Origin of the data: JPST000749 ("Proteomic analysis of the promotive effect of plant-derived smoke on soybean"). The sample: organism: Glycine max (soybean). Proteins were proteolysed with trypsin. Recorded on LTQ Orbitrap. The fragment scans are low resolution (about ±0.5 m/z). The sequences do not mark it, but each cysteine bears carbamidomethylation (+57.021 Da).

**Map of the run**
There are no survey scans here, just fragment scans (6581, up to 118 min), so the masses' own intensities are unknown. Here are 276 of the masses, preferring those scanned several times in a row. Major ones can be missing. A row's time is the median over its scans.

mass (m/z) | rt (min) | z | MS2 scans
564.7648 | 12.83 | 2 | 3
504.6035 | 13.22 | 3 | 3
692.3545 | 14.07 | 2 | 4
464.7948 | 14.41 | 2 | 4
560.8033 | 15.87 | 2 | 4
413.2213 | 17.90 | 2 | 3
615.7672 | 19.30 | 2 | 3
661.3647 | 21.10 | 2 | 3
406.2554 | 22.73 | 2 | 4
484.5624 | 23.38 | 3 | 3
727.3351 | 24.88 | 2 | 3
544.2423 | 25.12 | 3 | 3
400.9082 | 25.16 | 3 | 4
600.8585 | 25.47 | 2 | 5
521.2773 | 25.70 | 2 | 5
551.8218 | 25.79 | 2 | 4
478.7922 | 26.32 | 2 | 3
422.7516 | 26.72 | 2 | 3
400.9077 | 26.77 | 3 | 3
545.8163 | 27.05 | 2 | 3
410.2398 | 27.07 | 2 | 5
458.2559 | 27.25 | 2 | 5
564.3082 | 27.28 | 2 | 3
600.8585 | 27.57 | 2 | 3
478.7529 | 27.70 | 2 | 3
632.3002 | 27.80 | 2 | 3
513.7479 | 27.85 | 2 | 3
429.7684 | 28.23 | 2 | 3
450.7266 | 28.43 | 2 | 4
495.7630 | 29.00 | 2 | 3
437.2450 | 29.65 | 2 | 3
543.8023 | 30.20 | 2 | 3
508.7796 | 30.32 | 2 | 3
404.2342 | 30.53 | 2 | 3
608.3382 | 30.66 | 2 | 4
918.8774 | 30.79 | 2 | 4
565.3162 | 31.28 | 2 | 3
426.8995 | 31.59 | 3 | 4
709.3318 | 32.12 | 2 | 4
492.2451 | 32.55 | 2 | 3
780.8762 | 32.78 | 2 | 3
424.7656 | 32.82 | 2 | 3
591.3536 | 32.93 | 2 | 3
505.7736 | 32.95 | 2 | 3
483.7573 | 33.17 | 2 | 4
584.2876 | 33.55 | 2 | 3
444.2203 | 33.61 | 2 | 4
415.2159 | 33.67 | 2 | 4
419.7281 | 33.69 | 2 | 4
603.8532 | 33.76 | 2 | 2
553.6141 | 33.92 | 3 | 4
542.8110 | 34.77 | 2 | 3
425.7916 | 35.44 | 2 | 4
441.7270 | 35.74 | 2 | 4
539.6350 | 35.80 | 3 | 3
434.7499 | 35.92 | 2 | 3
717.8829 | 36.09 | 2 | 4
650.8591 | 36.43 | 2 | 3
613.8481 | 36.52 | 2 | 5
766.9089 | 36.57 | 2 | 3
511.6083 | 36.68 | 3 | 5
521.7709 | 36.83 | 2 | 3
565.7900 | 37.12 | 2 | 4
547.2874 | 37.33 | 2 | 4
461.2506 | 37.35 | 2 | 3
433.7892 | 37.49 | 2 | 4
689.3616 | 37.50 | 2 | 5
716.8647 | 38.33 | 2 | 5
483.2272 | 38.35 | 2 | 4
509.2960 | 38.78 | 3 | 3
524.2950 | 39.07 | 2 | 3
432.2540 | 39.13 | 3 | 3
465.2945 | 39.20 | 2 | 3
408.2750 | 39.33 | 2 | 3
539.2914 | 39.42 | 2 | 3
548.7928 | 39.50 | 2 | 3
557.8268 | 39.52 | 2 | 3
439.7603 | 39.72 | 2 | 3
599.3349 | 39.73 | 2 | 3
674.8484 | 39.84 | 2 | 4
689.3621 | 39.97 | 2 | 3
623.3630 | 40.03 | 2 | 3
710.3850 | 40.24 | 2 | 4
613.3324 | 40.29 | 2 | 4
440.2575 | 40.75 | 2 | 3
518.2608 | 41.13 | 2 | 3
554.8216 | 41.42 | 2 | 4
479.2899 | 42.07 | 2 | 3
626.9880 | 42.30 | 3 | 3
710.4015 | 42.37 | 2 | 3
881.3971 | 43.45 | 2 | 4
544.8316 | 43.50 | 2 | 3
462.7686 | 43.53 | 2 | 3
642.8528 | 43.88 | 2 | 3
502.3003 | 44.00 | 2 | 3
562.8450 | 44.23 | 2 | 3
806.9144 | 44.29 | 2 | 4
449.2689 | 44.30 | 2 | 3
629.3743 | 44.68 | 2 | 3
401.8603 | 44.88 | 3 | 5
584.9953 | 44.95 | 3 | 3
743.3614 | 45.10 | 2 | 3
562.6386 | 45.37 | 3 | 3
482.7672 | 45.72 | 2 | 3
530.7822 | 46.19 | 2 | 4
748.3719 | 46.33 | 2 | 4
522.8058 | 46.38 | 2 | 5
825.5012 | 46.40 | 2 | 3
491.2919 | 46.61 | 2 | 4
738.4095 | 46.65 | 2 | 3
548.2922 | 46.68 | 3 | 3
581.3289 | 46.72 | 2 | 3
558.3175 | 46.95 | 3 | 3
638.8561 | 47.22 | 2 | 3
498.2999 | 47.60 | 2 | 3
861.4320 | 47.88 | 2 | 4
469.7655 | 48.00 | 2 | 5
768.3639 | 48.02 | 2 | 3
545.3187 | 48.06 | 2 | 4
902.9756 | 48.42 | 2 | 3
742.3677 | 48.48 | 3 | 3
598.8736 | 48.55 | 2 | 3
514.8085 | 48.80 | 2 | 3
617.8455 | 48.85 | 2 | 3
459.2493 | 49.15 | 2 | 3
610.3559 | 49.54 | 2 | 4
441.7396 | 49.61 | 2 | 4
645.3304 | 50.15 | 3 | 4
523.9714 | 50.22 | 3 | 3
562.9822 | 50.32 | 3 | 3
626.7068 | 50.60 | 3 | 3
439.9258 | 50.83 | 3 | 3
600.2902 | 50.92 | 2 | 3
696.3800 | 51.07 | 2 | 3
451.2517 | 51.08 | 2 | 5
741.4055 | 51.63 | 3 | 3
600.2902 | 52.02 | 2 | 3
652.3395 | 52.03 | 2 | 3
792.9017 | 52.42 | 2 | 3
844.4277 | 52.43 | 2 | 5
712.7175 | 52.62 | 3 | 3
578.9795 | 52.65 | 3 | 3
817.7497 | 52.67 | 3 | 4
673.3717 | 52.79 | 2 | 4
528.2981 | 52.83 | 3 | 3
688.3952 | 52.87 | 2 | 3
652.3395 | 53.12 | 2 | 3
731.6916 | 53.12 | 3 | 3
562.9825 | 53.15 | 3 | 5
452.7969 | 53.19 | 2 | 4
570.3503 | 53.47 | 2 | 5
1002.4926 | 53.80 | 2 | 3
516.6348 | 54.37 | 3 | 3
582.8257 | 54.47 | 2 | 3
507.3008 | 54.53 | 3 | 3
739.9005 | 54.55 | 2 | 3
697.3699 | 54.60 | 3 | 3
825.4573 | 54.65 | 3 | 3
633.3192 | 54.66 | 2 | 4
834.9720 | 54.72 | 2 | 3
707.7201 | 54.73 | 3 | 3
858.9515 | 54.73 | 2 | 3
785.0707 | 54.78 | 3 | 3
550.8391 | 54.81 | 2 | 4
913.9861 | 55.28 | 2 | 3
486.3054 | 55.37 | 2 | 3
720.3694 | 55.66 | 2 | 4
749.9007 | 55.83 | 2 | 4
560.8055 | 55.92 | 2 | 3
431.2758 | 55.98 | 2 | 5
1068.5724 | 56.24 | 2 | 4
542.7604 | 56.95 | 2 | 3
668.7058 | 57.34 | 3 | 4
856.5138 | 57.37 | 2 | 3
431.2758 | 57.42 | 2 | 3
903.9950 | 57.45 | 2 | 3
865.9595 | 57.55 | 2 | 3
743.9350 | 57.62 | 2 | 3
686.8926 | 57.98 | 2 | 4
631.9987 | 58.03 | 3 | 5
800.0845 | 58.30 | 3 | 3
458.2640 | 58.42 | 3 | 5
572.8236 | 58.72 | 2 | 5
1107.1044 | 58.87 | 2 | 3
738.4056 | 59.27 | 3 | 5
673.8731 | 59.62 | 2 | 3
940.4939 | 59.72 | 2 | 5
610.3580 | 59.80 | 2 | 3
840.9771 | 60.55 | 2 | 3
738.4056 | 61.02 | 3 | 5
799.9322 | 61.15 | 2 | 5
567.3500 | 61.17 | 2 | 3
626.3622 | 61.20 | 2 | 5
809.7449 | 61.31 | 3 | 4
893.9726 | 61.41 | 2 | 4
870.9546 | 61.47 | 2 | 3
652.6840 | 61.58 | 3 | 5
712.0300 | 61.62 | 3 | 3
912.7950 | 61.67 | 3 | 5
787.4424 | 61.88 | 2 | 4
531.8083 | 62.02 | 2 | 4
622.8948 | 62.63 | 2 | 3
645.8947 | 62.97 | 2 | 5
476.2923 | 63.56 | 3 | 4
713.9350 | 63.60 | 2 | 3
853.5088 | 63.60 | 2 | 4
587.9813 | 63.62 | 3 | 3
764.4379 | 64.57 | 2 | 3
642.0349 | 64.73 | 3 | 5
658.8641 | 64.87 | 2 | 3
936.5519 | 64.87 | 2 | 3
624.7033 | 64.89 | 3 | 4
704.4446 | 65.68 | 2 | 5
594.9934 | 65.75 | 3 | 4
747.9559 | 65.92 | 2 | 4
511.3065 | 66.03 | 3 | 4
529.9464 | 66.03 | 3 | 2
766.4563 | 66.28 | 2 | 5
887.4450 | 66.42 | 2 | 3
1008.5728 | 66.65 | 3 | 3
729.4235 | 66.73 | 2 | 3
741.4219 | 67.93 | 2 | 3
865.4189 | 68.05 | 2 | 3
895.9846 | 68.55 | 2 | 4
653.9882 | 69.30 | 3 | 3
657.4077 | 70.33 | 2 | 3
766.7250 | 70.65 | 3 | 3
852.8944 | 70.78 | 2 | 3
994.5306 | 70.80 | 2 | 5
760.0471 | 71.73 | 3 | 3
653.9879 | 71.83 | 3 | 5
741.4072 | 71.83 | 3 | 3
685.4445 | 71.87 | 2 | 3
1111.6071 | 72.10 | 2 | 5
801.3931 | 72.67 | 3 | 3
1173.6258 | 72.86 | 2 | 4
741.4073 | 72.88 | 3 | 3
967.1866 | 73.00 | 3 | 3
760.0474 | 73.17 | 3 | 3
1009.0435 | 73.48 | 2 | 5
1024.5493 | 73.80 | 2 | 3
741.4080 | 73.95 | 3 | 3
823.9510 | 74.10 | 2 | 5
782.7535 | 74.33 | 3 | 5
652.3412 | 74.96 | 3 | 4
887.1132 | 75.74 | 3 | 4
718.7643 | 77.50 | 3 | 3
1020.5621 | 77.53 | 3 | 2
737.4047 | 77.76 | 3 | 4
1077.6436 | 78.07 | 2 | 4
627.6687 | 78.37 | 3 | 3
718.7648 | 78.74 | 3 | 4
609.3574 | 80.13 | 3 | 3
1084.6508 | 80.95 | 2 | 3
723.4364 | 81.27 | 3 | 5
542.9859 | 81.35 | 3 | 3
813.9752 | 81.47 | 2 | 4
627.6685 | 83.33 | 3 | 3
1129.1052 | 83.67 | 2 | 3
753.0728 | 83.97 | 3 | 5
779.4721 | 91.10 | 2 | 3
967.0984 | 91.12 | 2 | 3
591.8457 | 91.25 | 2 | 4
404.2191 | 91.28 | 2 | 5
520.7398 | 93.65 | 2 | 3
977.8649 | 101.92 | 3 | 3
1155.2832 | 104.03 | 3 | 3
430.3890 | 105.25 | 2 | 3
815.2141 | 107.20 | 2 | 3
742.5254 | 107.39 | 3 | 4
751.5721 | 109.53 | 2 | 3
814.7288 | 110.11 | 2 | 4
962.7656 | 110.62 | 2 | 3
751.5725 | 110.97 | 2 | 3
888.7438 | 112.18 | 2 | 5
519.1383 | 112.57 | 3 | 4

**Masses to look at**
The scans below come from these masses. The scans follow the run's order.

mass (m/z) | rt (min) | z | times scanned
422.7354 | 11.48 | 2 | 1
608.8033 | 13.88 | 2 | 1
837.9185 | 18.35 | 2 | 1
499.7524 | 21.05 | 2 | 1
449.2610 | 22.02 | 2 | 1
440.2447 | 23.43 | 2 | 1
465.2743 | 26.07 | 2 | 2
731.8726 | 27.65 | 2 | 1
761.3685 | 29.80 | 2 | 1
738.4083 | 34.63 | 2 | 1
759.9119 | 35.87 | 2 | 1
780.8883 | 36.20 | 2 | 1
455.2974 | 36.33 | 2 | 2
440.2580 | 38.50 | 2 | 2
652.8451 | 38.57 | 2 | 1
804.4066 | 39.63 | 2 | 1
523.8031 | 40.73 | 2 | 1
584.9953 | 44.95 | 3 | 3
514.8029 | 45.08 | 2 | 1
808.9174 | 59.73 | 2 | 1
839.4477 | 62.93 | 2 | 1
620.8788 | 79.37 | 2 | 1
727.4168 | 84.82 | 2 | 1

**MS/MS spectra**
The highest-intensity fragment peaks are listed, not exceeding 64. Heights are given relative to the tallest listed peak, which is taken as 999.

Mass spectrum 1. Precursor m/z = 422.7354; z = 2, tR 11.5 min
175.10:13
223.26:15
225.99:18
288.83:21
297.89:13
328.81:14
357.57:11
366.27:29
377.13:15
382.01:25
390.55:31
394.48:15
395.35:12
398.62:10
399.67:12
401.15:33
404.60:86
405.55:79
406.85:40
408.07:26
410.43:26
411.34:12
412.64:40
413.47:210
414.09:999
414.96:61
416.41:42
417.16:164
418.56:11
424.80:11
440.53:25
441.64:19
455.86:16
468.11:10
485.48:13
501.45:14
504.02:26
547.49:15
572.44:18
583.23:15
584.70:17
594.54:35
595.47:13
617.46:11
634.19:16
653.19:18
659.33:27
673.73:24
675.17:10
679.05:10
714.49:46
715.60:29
Assignments:
414.09: precursor-H2O^2
659.33: y7
Assignment: QGSAAAALR
Confidence: medium, 75%
Also possible: GGLLSGGQR (very low, 5%); anything else (very low, 20%)

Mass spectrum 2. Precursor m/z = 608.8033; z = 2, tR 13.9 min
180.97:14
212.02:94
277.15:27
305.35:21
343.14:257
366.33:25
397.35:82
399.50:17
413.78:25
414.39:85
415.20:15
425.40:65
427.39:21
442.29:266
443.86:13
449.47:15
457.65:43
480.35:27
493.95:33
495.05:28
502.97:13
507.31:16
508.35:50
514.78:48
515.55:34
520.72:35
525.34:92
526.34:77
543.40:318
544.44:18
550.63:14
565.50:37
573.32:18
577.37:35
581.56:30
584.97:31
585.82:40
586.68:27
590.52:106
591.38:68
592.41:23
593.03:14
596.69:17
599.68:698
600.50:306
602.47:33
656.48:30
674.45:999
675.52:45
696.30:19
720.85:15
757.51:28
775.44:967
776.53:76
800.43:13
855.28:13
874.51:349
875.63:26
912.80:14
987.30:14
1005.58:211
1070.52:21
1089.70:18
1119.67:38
Assignments:
212.02: b2
305.35: y3
343.14: b3
414.39: a4
425.40: b4-NH3
442.29: b4
525.34: b5-H2O
543.40: b5
544.44: b5+i
577.37: y6
599.68: precursor-H2O^2
656.48: y7-H2O
674.45: y7
675.52: y7+i
757.51: y8-H2O
775.44: y8
776.53: y8+i
874.51: y9
875.63: y9+i
1005.58: y10
1070.52: b11
1119.67: y11
Assignment: PNMVTPGSQSAK
Confidence: high, 99%

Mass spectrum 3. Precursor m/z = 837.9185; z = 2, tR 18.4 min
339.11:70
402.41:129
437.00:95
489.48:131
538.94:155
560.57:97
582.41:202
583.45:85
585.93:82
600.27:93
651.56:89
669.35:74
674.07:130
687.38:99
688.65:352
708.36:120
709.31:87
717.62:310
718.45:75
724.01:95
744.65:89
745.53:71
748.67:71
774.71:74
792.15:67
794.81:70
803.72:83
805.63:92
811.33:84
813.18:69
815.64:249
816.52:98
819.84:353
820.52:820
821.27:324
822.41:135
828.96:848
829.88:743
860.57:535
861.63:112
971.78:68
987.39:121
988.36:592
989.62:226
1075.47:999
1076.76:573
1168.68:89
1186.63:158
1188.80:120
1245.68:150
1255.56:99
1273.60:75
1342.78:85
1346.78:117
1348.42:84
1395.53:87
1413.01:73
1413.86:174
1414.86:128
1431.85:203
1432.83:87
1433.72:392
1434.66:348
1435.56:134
Assignments:
489.48: y5
560.57: y6
582.41: b6-H2O
600.27: b6
669.35: b7-H2O
674.07: y16^2
687.38: b7
688.65: y8
717.62: y17^2
744.65: b8
803.72: y9
815.64: b9
816.52: b9+i
828.96: precursor-H2O^2
860.57: y10
861.63: y10+i
987.39: b11
988.36: y12
1075.47: y13
1168.68: b14-H2O
1186.63: b14
1188.80: y14
1245.68: y15
1255.56: b15-H2O
1273.60: b15
1342.78: b16-H2O
1346.78: y16
1413.86: b17-H2O
1414.86: b17-H2O+i
1431.85: b17
1432.83: b17+i
1433.72: y17
1434.66: y17+i
Assignment: LQSTGISGAGDGAASSAPK
Confidence: high, 99%

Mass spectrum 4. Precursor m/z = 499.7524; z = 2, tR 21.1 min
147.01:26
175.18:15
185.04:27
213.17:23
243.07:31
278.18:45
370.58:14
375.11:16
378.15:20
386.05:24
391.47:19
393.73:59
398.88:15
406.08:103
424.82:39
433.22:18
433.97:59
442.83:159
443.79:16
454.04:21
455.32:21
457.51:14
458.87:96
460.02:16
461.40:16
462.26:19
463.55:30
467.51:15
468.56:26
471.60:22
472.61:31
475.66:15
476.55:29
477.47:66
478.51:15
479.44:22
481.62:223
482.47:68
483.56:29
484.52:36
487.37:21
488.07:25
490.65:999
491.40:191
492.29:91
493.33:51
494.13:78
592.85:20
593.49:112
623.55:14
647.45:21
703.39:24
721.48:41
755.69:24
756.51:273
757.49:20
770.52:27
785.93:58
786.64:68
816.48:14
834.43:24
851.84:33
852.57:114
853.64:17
Assignments:
243.07: b3
278.18: y2
406.08: b4
442.83: y7^2
490.65: precursor-H2O^2
593.49: y5
703.39: b7-H2O
721.48: b7
756.51: y6
757.49: y6+i
834.43: b8-H2O
852.57: b8
853.64: b8+i
Assignment: GGQYTTLMK
Confidence: high, 99%

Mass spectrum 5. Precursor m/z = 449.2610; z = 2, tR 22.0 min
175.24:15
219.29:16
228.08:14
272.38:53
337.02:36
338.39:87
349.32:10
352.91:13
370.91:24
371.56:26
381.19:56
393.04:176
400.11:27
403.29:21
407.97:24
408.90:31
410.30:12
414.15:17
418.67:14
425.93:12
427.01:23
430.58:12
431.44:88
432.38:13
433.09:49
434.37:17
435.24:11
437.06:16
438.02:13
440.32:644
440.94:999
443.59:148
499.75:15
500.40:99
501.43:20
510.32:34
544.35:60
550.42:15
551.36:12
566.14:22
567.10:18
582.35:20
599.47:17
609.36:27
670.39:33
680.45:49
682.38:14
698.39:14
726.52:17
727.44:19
Assignments:
272.38: y2
371.56: y3
381.19: b4-NH3
440.32: precursor-H2O^2
500.40: y4
501.43: y4+i
510.32: b5-NH3
582.35: y5-NH3
609.36: b6-NH3
670.39: y6
Assignment: QVAVEVPR
Confidence: fairly high, 95%

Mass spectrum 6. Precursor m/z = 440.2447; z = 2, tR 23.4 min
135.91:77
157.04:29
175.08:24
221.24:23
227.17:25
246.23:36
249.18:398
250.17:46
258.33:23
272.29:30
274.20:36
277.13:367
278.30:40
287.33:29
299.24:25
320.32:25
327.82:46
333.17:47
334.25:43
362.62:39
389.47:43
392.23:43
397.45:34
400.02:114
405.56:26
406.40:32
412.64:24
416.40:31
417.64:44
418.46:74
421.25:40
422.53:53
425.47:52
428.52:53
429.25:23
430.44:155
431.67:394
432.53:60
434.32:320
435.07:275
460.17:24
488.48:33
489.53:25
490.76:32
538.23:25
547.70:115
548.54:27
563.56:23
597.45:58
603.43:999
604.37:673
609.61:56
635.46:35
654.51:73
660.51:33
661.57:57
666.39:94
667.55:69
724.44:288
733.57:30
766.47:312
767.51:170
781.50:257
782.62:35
Assignments:
249.18: a2
277.13: b2
392.23: b3
431.67: precursor-H2O^2
488.48: y4
603.43: y5
766.47: y6
767.51: y6+i
Assignment: IYDVIEK
Confidence: high, 98%

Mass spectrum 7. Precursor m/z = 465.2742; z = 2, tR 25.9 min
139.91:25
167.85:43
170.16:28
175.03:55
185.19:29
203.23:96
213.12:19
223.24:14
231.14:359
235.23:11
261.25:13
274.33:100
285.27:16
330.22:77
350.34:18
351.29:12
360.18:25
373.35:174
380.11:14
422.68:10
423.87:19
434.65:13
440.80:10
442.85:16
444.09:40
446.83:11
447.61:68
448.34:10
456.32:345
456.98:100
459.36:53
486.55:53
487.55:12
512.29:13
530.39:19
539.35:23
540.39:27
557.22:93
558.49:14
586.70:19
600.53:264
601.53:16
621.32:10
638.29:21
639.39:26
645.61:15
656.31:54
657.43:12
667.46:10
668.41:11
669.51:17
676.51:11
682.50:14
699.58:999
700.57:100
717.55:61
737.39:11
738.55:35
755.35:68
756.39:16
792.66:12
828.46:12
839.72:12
Assignments:
175.03: y1
203.23: a2
231.14: b2
274.33: y2
330.22: b3
373.35: y3
444.09: b4
456.32: precursor-H2O^2
486.55: y4
487.55: y4+i
539.35: b5-H2O
540.39: b5-NH3
557.22: b5
600.53: y5
601.53: y5+i
638.29: b6-H2O
639.39: b6-NH3
656.31: b6
657.43: b6+i
699.58: y6
700.57: y6+i
738.55: b7-NH3
755.35: b7
756.39: b7+i
Assignment: TEVNLVVR
Confidence: high, 99%

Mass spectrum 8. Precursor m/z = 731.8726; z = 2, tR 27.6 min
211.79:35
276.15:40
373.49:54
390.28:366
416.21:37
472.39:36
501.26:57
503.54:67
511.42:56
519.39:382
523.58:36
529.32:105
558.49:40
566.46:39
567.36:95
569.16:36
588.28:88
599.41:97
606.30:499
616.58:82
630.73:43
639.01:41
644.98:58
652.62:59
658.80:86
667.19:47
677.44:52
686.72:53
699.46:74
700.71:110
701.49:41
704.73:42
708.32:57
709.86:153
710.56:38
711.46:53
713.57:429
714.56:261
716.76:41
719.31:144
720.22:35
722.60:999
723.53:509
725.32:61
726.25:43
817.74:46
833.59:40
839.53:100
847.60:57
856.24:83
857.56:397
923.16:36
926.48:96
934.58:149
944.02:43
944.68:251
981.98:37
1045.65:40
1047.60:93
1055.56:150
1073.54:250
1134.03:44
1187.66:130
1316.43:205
Assignments:
276.15: y2
390.28: y3
416.21: b5
511.42: b6-H2O
519.39: y4
529.32: b6
588.28: y5-H2O or a7
606.30: y5
616.58: b7
644.98: y12^2
719.31: y6
720.22: y6+i
722.60: precursor-H2O^2
839.53: b9-H2O
847.60: y7
857.56: b9
926.48: b10-H2O
934.58: y8
944.68: b10
1045.65: a11
1047.60: y9
1055.56: b11-H2O
1073.54: b11
1187.66: b12
Assignment: SSVAALSQISENEK
Confidence: high, 99%

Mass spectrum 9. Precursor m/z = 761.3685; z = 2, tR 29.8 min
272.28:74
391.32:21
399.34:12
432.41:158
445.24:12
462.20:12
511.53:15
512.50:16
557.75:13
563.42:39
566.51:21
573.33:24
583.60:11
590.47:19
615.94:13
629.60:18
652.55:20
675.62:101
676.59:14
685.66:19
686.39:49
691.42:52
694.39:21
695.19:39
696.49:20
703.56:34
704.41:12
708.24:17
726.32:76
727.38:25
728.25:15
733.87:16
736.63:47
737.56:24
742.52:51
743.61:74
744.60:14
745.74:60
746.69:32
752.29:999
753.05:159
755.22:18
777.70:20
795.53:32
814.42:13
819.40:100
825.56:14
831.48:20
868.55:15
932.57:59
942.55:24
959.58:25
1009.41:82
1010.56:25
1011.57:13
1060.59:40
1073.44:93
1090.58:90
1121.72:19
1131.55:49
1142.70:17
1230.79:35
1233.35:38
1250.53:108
Assignments:
272.28: y2
391.32: b3
432.41: y3
563.42: y4
566.51: y9^2
573.33: b5-NH3
675.62: a6
686.39: b6-NH3
691.42: y5
703.56: b6
704.41: b6+i
752.29: precursor-H2O^2
819.40: y6
831.48: b7
932.57: y7
942.55: b8-NH3
959.58: b8
1060.59: y8
1073.44: b9-NH3
1090.58: b9
1131.55: y9
1230.79: y10
1250.53: b10
Assignment: QYVAQLQQMCPR
Confidence: high, 99%

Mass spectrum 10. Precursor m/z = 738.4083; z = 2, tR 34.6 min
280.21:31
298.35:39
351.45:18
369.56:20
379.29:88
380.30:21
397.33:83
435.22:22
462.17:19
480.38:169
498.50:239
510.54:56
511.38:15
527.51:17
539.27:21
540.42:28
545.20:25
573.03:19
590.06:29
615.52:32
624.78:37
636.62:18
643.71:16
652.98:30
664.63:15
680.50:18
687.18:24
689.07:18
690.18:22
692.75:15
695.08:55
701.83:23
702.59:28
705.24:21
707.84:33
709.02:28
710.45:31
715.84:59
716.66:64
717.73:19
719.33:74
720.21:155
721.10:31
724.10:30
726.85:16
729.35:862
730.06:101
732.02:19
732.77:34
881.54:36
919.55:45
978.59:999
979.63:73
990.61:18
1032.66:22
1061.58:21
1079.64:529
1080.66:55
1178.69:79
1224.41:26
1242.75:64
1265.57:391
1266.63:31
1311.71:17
Assignments:
280.21: b3-H2O
298.35: b3
379.29: b4-H2O or y3-H2O
397.33: b4 or y3
480.38: b5-H2O
498.50: b5
590.06: y11^2
710.45: y6
729.35: precursor-H2O^2
881.54: y8
978.59: y9
979.63: y9+i
1079.64: y10
1080.66: y10+i
1178.69: y11
1242.75: b12
1265.57: y12
1266.63: y12+i
Assignment: PLSVTPGNTVLYSK
Confidence: high, 99%

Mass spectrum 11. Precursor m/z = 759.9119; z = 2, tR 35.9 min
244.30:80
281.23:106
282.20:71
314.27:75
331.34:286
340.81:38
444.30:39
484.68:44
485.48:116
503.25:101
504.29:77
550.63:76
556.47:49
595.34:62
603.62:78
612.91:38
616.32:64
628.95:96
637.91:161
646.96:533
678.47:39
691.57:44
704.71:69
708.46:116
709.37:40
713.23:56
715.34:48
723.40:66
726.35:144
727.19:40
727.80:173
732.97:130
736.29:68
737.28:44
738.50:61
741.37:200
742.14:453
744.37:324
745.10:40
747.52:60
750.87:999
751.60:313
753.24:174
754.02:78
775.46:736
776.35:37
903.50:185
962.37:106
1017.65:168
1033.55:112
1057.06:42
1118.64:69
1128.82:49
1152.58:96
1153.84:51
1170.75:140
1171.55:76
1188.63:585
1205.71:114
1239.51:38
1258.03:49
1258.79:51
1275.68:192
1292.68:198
Assignments:
244.30: y2
314.27: b3
331.34: y3
444.30: y4
616.32: b6
637.91: y12-H2O^2
646.96: y12^2
678.47: y6
726.35: b7-H2O
727.19: b7-H2O+i
744.37: b7
750.87: precursor-H2O^2
775.46: y7
776.35: y7+i
903.50: y8
1017.65: y9
1118.64: y10
1170.75: b11-H2O
1188.63: b11
1205.71: y11
1258.79: b12-NH3
1275.68: b12
1292.68: y12
Assignment: LLSSTNQPSFLSPK
Confidence: high, 99%

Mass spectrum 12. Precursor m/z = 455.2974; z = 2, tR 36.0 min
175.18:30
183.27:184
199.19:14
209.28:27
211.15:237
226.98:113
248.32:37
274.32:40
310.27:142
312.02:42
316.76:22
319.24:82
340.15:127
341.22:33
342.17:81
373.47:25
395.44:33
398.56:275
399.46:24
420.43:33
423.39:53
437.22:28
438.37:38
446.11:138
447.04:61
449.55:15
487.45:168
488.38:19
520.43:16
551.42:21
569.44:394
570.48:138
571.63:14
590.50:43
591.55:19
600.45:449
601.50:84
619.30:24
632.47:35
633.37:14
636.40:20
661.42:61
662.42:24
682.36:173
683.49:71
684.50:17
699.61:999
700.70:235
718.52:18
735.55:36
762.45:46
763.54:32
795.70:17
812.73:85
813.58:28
Assignments:
175.18: y1
183.27: a2
211.15: b2
274.32: y2
310.27: b3
373.47: y3
395.44: a4
423.39: b4
487.45: y4
488.38: y4+i
600.45: y5
601.50: y5+i
636.40: b6
699.61: y6
700.70: y6+i
735.55: b7
812.73: y7
813.58: y7+i
Assignment: PLVLNVVR
Confidence: high, 99%

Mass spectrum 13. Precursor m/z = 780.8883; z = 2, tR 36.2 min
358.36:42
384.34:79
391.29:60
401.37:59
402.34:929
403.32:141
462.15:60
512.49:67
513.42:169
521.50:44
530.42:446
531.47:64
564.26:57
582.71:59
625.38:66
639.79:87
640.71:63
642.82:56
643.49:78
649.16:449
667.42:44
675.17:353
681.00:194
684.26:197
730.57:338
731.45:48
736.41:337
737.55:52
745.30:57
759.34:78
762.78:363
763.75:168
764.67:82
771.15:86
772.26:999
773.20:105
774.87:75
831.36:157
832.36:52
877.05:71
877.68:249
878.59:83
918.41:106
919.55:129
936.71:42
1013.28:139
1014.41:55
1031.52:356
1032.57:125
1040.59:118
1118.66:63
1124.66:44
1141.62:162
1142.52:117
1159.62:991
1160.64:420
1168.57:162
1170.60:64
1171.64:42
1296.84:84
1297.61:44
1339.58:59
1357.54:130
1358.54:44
Assignments:
384.34: y4-H2O
402.34: y4
403.32: y4+i
513.42: y5-NH3
530.42: y5
531.47: y5+i
625.38: y6-H2O
643.49: y6
649.16: y11^2
667.42: b5-NH3
684.26: b5
730.57: y7
731.45: y7+i
772.26: precursor-H2O^2
831.36: b6
832.36: b6+i
877.68: y8
878.59: y8+i
918.41: b7
1031.52: b8
1032.57: b8+i
1040.59: y9
1141.62: b9-H2O
1159.62: b9
1160.64: b9+i
1168.57: y10
1296.84: y11
1339.58: b11-H2O
1357.54: b11
1358.54: b11+i
Assignment: TYQQYFSLQPTGK
Confidence: high, 99%

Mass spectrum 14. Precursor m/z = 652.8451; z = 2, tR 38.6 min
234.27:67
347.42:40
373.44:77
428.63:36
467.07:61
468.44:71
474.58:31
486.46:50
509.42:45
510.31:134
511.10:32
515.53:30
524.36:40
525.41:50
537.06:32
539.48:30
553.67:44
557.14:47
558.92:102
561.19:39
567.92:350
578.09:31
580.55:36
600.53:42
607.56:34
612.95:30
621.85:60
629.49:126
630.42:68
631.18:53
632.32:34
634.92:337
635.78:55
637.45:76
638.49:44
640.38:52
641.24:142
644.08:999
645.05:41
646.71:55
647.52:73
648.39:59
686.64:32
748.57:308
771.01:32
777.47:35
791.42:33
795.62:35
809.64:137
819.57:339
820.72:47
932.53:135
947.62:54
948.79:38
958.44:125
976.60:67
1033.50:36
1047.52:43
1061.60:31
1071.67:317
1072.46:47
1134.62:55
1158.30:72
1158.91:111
Assignments:
234.27: y2
347.42: y3
373.44: b4
468.44: b5-H2O
486.46: b5
510.31: y4
539.48: b6-H2O
558.92: y10-H2O^2
567.92: y10^2
629.49: y5-H2O
640.38: b7-H2O
644.08: precursor-H2O^2
647.52: y5
748.57: y6
777.47: b8-H2O
795.62: b8
819.57: y7
820.72: y7+i
932.53: y8
958.44: b9
1047.52: y9
1071.67: b10
1134.62: y10
1158.91: b11
Assignment: GLSDLATHYLSK
Confidence: high, 99%

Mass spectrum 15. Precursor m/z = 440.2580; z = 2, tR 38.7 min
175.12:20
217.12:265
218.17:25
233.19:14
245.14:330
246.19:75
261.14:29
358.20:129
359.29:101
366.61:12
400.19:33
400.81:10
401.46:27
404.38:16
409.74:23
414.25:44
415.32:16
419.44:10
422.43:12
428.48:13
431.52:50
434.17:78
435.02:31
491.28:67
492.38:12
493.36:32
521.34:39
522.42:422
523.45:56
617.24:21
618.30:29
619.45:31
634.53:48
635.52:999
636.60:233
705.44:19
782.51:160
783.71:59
Assignments:
175.12: y1
217.12: a2
245.14: b2
246.19: y2
358.20: b3
359.29: y3
493.36: a4
521.34: b4
522.42: y4
523.45: y4+i
634.53: b5
635.52: y5
636.60: y5+i
705.44: b6
782.51: y6
783.71: y6+i
Assignment: PFLYLAR
Confidence: fairly high, 90%

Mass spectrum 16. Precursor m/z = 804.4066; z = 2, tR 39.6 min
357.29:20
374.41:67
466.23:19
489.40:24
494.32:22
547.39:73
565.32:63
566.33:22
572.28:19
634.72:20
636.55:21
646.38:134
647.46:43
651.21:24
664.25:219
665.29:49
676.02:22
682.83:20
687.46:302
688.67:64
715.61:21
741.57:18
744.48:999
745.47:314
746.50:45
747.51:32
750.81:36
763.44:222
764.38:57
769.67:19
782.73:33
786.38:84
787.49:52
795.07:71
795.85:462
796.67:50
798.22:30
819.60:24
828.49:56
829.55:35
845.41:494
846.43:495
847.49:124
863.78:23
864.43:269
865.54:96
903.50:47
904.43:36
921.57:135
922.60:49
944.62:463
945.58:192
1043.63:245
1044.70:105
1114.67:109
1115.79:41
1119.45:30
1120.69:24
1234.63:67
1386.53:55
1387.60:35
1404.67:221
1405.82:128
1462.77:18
Assignments:
357.29: y4-NH3
374.41: y4
466.23: a4
489.40: y5
494.32: b4
547.39: b5-H2O
565.32: b5
566.33: b5+i
646.38: b6-H2O
647.46: b6-H2O+i
664.25: b6
665.29: b6+i
687.46: y7
744.48: y8
745.47: y8+i
763.44: b7
764.38: b7+i
795.85: precursor-H2O^2
828.49: y9-NH3
829.55: y9-NH3+i
845.41: y9
846.43: b8-H2O
847.49: b8-H2O+i
864.43: b8
865.54: b8+i
903.50: b9-H2O
921.57: b9
922.60: b9+i
944.62: y10
945.58: y10+i
1043.63: y11
1044.70: y11+i
1114.67: y12
1115.79: y12+i
1119.45: b11
1234.63: b12
1404.67: b14
1405.82: b14+i
Assignment: YGSWAVVTGPTDGIGK
Confidence: high, 99%

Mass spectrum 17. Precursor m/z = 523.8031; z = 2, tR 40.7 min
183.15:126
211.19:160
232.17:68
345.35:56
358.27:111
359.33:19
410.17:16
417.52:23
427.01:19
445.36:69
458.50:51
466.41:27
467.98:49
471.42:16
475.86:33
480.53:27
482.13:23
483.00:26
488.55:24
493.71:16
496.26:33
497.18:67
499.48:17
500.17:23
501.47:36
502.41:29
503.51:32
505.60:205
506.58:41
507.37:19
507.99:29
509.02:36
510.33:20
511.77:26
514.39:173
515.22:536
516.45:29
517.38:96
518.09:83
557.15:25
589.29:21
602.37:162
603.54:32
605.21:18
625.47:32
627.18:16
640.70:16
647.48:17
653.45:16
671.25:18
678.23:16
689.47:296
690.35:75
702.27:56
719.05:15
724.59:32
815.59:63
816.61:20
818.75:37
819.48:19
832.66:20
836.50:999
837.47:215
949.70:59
Assignments:
183.15: a2
211.19: b2
232.17: y2
358.27: b3
359.33: b3+i
445.36: b4
458.50: y4
514.39: b5-H2O
589.29: b6
602.37: y6
603.54: y6+i
689.47: y7
690.35: y7+i
702.27: b7
815.59: b8
816.61: b8+i
836.50: y8
837.47: y8+i
949.70: y9
Assignment: PLFSSGLIGR
Confidence: high, 99%

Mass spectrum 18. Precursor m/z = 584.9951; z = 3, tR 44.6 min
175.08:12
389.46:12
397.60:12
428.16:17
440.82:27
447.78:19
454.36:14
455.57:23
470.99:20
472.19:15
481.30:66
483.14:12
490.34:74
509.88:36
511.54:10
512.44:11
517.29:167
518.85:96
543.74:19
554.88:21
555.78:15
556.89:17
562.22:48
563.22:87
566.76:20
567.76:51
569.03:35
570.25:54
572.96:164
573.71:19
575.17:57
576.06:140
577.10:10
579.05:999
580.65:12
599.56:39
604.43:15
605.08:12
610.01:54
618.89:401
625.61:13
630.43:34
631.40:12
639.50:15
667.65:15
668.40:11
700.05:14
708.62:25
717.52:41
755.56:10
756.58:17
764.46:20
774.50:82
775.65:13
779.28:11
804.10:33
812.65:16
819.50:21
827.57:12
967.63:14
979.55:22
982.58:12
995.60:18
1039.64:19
Assignments:
440.82: b8^2
490.34: b9^2
509.88: b10-H2O^2
517.29: y4
518.85: b10^2
569.03: y11-H2O^2
579.05: precursor-H2O^3
599.56: b5
610.01: b12-H2O^2
618.89: b12^2
630.43: y5
631.40: y5+i
717.52: y6
774.50: y7
775.65: y7+i
979.55: b9
Assignment: KPYPIPPSVGSLPCLK
Confidence: high, 99%

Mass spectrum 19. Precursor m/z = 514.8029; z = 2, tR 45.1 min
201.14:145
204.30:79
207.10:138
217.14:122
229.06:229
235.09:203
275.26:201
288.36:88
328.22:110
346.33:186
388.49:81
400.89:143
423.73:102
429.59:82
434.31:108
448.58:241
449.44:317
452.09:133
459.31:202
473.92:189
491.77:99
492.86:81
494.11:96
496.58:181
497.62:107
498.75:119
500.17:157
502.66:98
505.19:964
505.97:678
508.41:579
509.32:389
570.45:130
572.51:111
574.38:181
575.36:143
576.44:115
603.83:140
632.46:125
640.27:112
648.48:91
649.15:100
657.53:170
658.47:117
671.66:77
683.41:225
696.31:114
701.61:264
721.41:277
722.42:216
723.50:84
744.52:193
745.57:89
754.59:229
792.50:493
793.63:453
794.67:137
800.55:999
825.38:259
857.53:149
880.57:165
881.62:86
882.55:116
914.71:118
Assignments:
201.14: a2
204.30: y2
229.06: b2
275.26: y3
328.22: b3
346.33: y4
400.89: y8^2
459.31: y5
570.45: b5
572.51: y6
683.41: b6
701.61: y7
754.59: b7
800.55: y8
825.38: b8
882.55: b9
Assignment: DIVELIAAGK
Confidence: high, 99%

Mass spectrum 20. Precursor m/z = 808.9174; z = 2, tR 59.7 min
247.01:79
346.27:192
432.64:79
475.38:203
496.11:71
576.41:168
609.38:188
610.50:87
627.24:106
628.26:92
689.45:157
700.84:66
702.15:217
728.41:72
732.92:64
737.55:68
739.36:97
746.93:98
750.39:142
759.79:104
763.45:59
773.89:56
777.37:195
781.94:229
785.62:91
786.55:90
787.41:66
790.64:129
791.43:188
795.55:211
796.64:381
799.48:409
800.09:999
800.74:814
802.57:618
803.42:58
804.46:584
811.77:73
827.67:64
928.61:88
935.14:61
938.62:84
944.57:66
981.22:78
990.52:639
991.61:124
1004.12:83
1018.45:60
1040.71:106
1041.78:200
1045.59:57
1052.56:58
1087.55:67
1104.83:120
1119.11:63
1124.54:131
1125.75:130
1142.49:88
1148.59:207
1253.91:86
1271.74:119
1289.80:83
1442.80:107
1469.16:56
Assignments:
346.27: y3
475.38: y4
496.11: y8^2
576.41: y5
609.38: b6-H2O
610.50: b6-H2O+i
689.45: y6
702.15: y12^2
795.55: b7-H2O
800.09: precursor-H2O^2
804.46: y7
928.61: b8
990.52: y8
991.61: y8+i
1041.78: b9
1271.74: b11
1289.80: y11
1442.80: b13
Assignment: LTLGELWDLTEGNR
Confidence: high, 99%

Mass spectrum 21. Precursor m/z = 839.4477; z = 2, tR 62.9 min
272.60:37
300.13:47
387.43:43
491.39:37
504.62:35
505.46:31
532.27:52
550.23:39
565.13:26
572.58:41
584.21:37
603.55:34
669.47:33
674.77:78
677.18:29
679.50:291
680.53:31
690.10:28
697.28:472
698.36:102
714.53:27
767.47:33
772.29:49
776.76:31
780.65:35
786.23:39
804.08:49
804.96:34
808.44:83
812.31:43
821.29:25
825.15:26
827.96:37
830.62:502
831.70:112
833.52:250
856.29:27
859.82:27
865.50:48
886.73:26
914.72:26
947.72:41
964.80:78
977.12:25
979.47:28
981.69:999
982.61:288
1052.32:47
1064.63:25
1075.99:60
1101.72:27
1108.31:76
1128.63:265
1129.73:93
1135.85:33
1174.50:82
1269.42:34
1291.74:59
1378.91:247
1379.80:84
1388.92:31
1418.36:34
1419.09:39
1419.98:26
Assignments:
300.13: b2
387.43: b3
491.39: y9^2
532.27: b4-H2O
550.23: b4
603.55: y5
669.47: a5
679.50: b5-H2O
680.53: b5-H2O+i
690.10: y12^2
697.28: b5
698.36: b5+i
830.62: precursor-H2O^2
981.69: y9
982.61: y9+i
1128.63: y10
1129.73: y10+i
1174.50: b10
1291.74: y11
1378.91: y12
1379.80: y12+i
Assignment: WLSYFPPLAVEDLK
Confidence: high, 99%

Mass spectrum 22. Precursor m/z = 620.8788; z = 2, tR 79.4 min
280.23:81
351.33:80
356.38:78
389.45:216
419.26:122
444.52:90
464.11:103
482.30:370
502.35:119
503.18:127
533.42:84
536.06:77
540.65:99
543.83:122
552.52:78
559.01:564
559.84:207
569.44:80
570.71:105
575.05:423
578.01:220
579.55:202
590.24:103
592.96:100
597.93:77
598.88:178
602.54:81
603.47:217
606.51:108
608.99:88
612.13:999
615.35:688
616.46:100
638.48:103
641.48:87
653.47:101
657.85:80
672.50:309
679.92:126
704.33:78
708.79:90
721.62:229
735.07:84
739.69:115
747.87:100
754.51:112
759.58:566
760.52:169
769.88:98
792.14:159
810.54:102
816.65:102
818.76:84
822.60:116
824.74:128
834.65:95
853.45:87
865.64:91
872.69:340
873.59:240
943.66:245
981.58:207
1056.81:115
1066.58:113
Assignments:
280.23: b3-H2O
351.33: b4-H2O
389.45: y3
482.30: b5
502.35: y4
552.52: b6-NH3
569.44: b6
612.13: precursor-H2O^2
615.35: y5
616.46: y5+i
672.50: y6
739.69: b8
759.58: y7
760.52: y7+i
834.65: b9-H2O
872.69: y8
873.59: y8+i
943.66: y9
981.58: b10
1056.81: y10
Assignment: PSIALSGILEIK
Confidence: high, 99%

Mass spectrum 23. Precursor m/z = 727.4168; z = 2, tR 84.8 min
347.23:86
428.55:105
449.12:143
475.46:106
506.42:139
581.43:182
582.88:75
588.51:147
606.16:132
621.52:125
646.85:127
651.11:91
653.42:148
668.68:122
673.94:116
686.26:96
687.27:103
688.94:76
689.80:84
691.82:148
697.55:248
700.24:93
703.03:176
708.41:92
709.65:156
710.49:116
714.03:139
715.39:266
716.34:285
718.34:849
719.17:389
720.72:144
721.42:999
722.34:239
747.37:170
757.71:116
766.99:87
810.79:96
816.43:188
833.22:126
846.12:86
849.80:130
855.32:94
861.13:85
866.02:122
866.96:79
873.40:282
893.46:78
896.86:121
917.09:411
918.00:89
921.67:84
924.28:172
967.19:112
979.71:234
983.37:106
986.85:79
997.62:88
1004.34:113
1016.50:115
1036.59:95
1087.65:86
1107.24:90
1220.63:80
Assignments:
347.23: y3
475.46: y5
581.43: b6
588.51: y6
718.34: precursor-H2O^2
979.71: b10
986.85: y10
1036.59: b11
1220.63: b13
Assignment: [Gln->pyro-Glu]-QGLSVIDAVIGALSK
Confidence: high, 99%

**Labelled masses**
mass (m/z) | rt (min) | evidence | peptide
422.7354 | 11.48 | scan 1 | QGSAAAALR (uncertain)
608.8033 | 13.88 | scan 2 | PNMVTPGSQSAK
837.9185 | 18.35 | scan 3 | LQSTGISGAGDGAASSAPK
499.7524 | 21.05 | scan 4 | GGQYTTLMK
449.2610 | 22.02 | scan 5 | QVAVEVPR
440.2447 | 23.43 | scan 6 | IYDVIEK
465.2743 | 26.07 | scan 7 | TEVNLVVR
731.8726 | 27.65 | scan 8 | SSVAALSQISENEK
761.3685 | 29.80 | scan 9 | QYVAQLQQMCPR
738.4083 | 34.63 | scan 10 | PLSVTPGNTVLYSK
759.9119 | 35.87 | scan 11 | LLSSTNQPSFLSPK
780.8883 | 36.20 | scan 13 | TYQQYFSLQPTGK
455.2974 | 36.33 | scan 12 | PLVLNVVR
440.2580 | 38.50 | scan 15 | PFLYLAR
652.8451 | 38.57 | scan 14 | GLSDLATHYLSK
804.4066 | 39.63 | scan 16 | YGSWAVVTGPTDGIGK
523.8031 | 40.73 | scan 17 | PLFSSGLIGR
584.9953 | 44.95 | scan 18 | KPYPIPPSVGSLPCLK
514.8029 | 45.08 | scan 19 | DIVELIAAGK
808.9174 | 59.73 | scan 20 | LTLGELWDLTEGNR
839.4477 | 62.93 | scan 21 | WLSYFPPLAVEDLK
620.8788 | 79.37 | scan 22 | PSIALSGILEIK
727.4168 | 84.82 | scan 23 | [Gln->pyro-Glu]-QGLSVIDAVIGALSK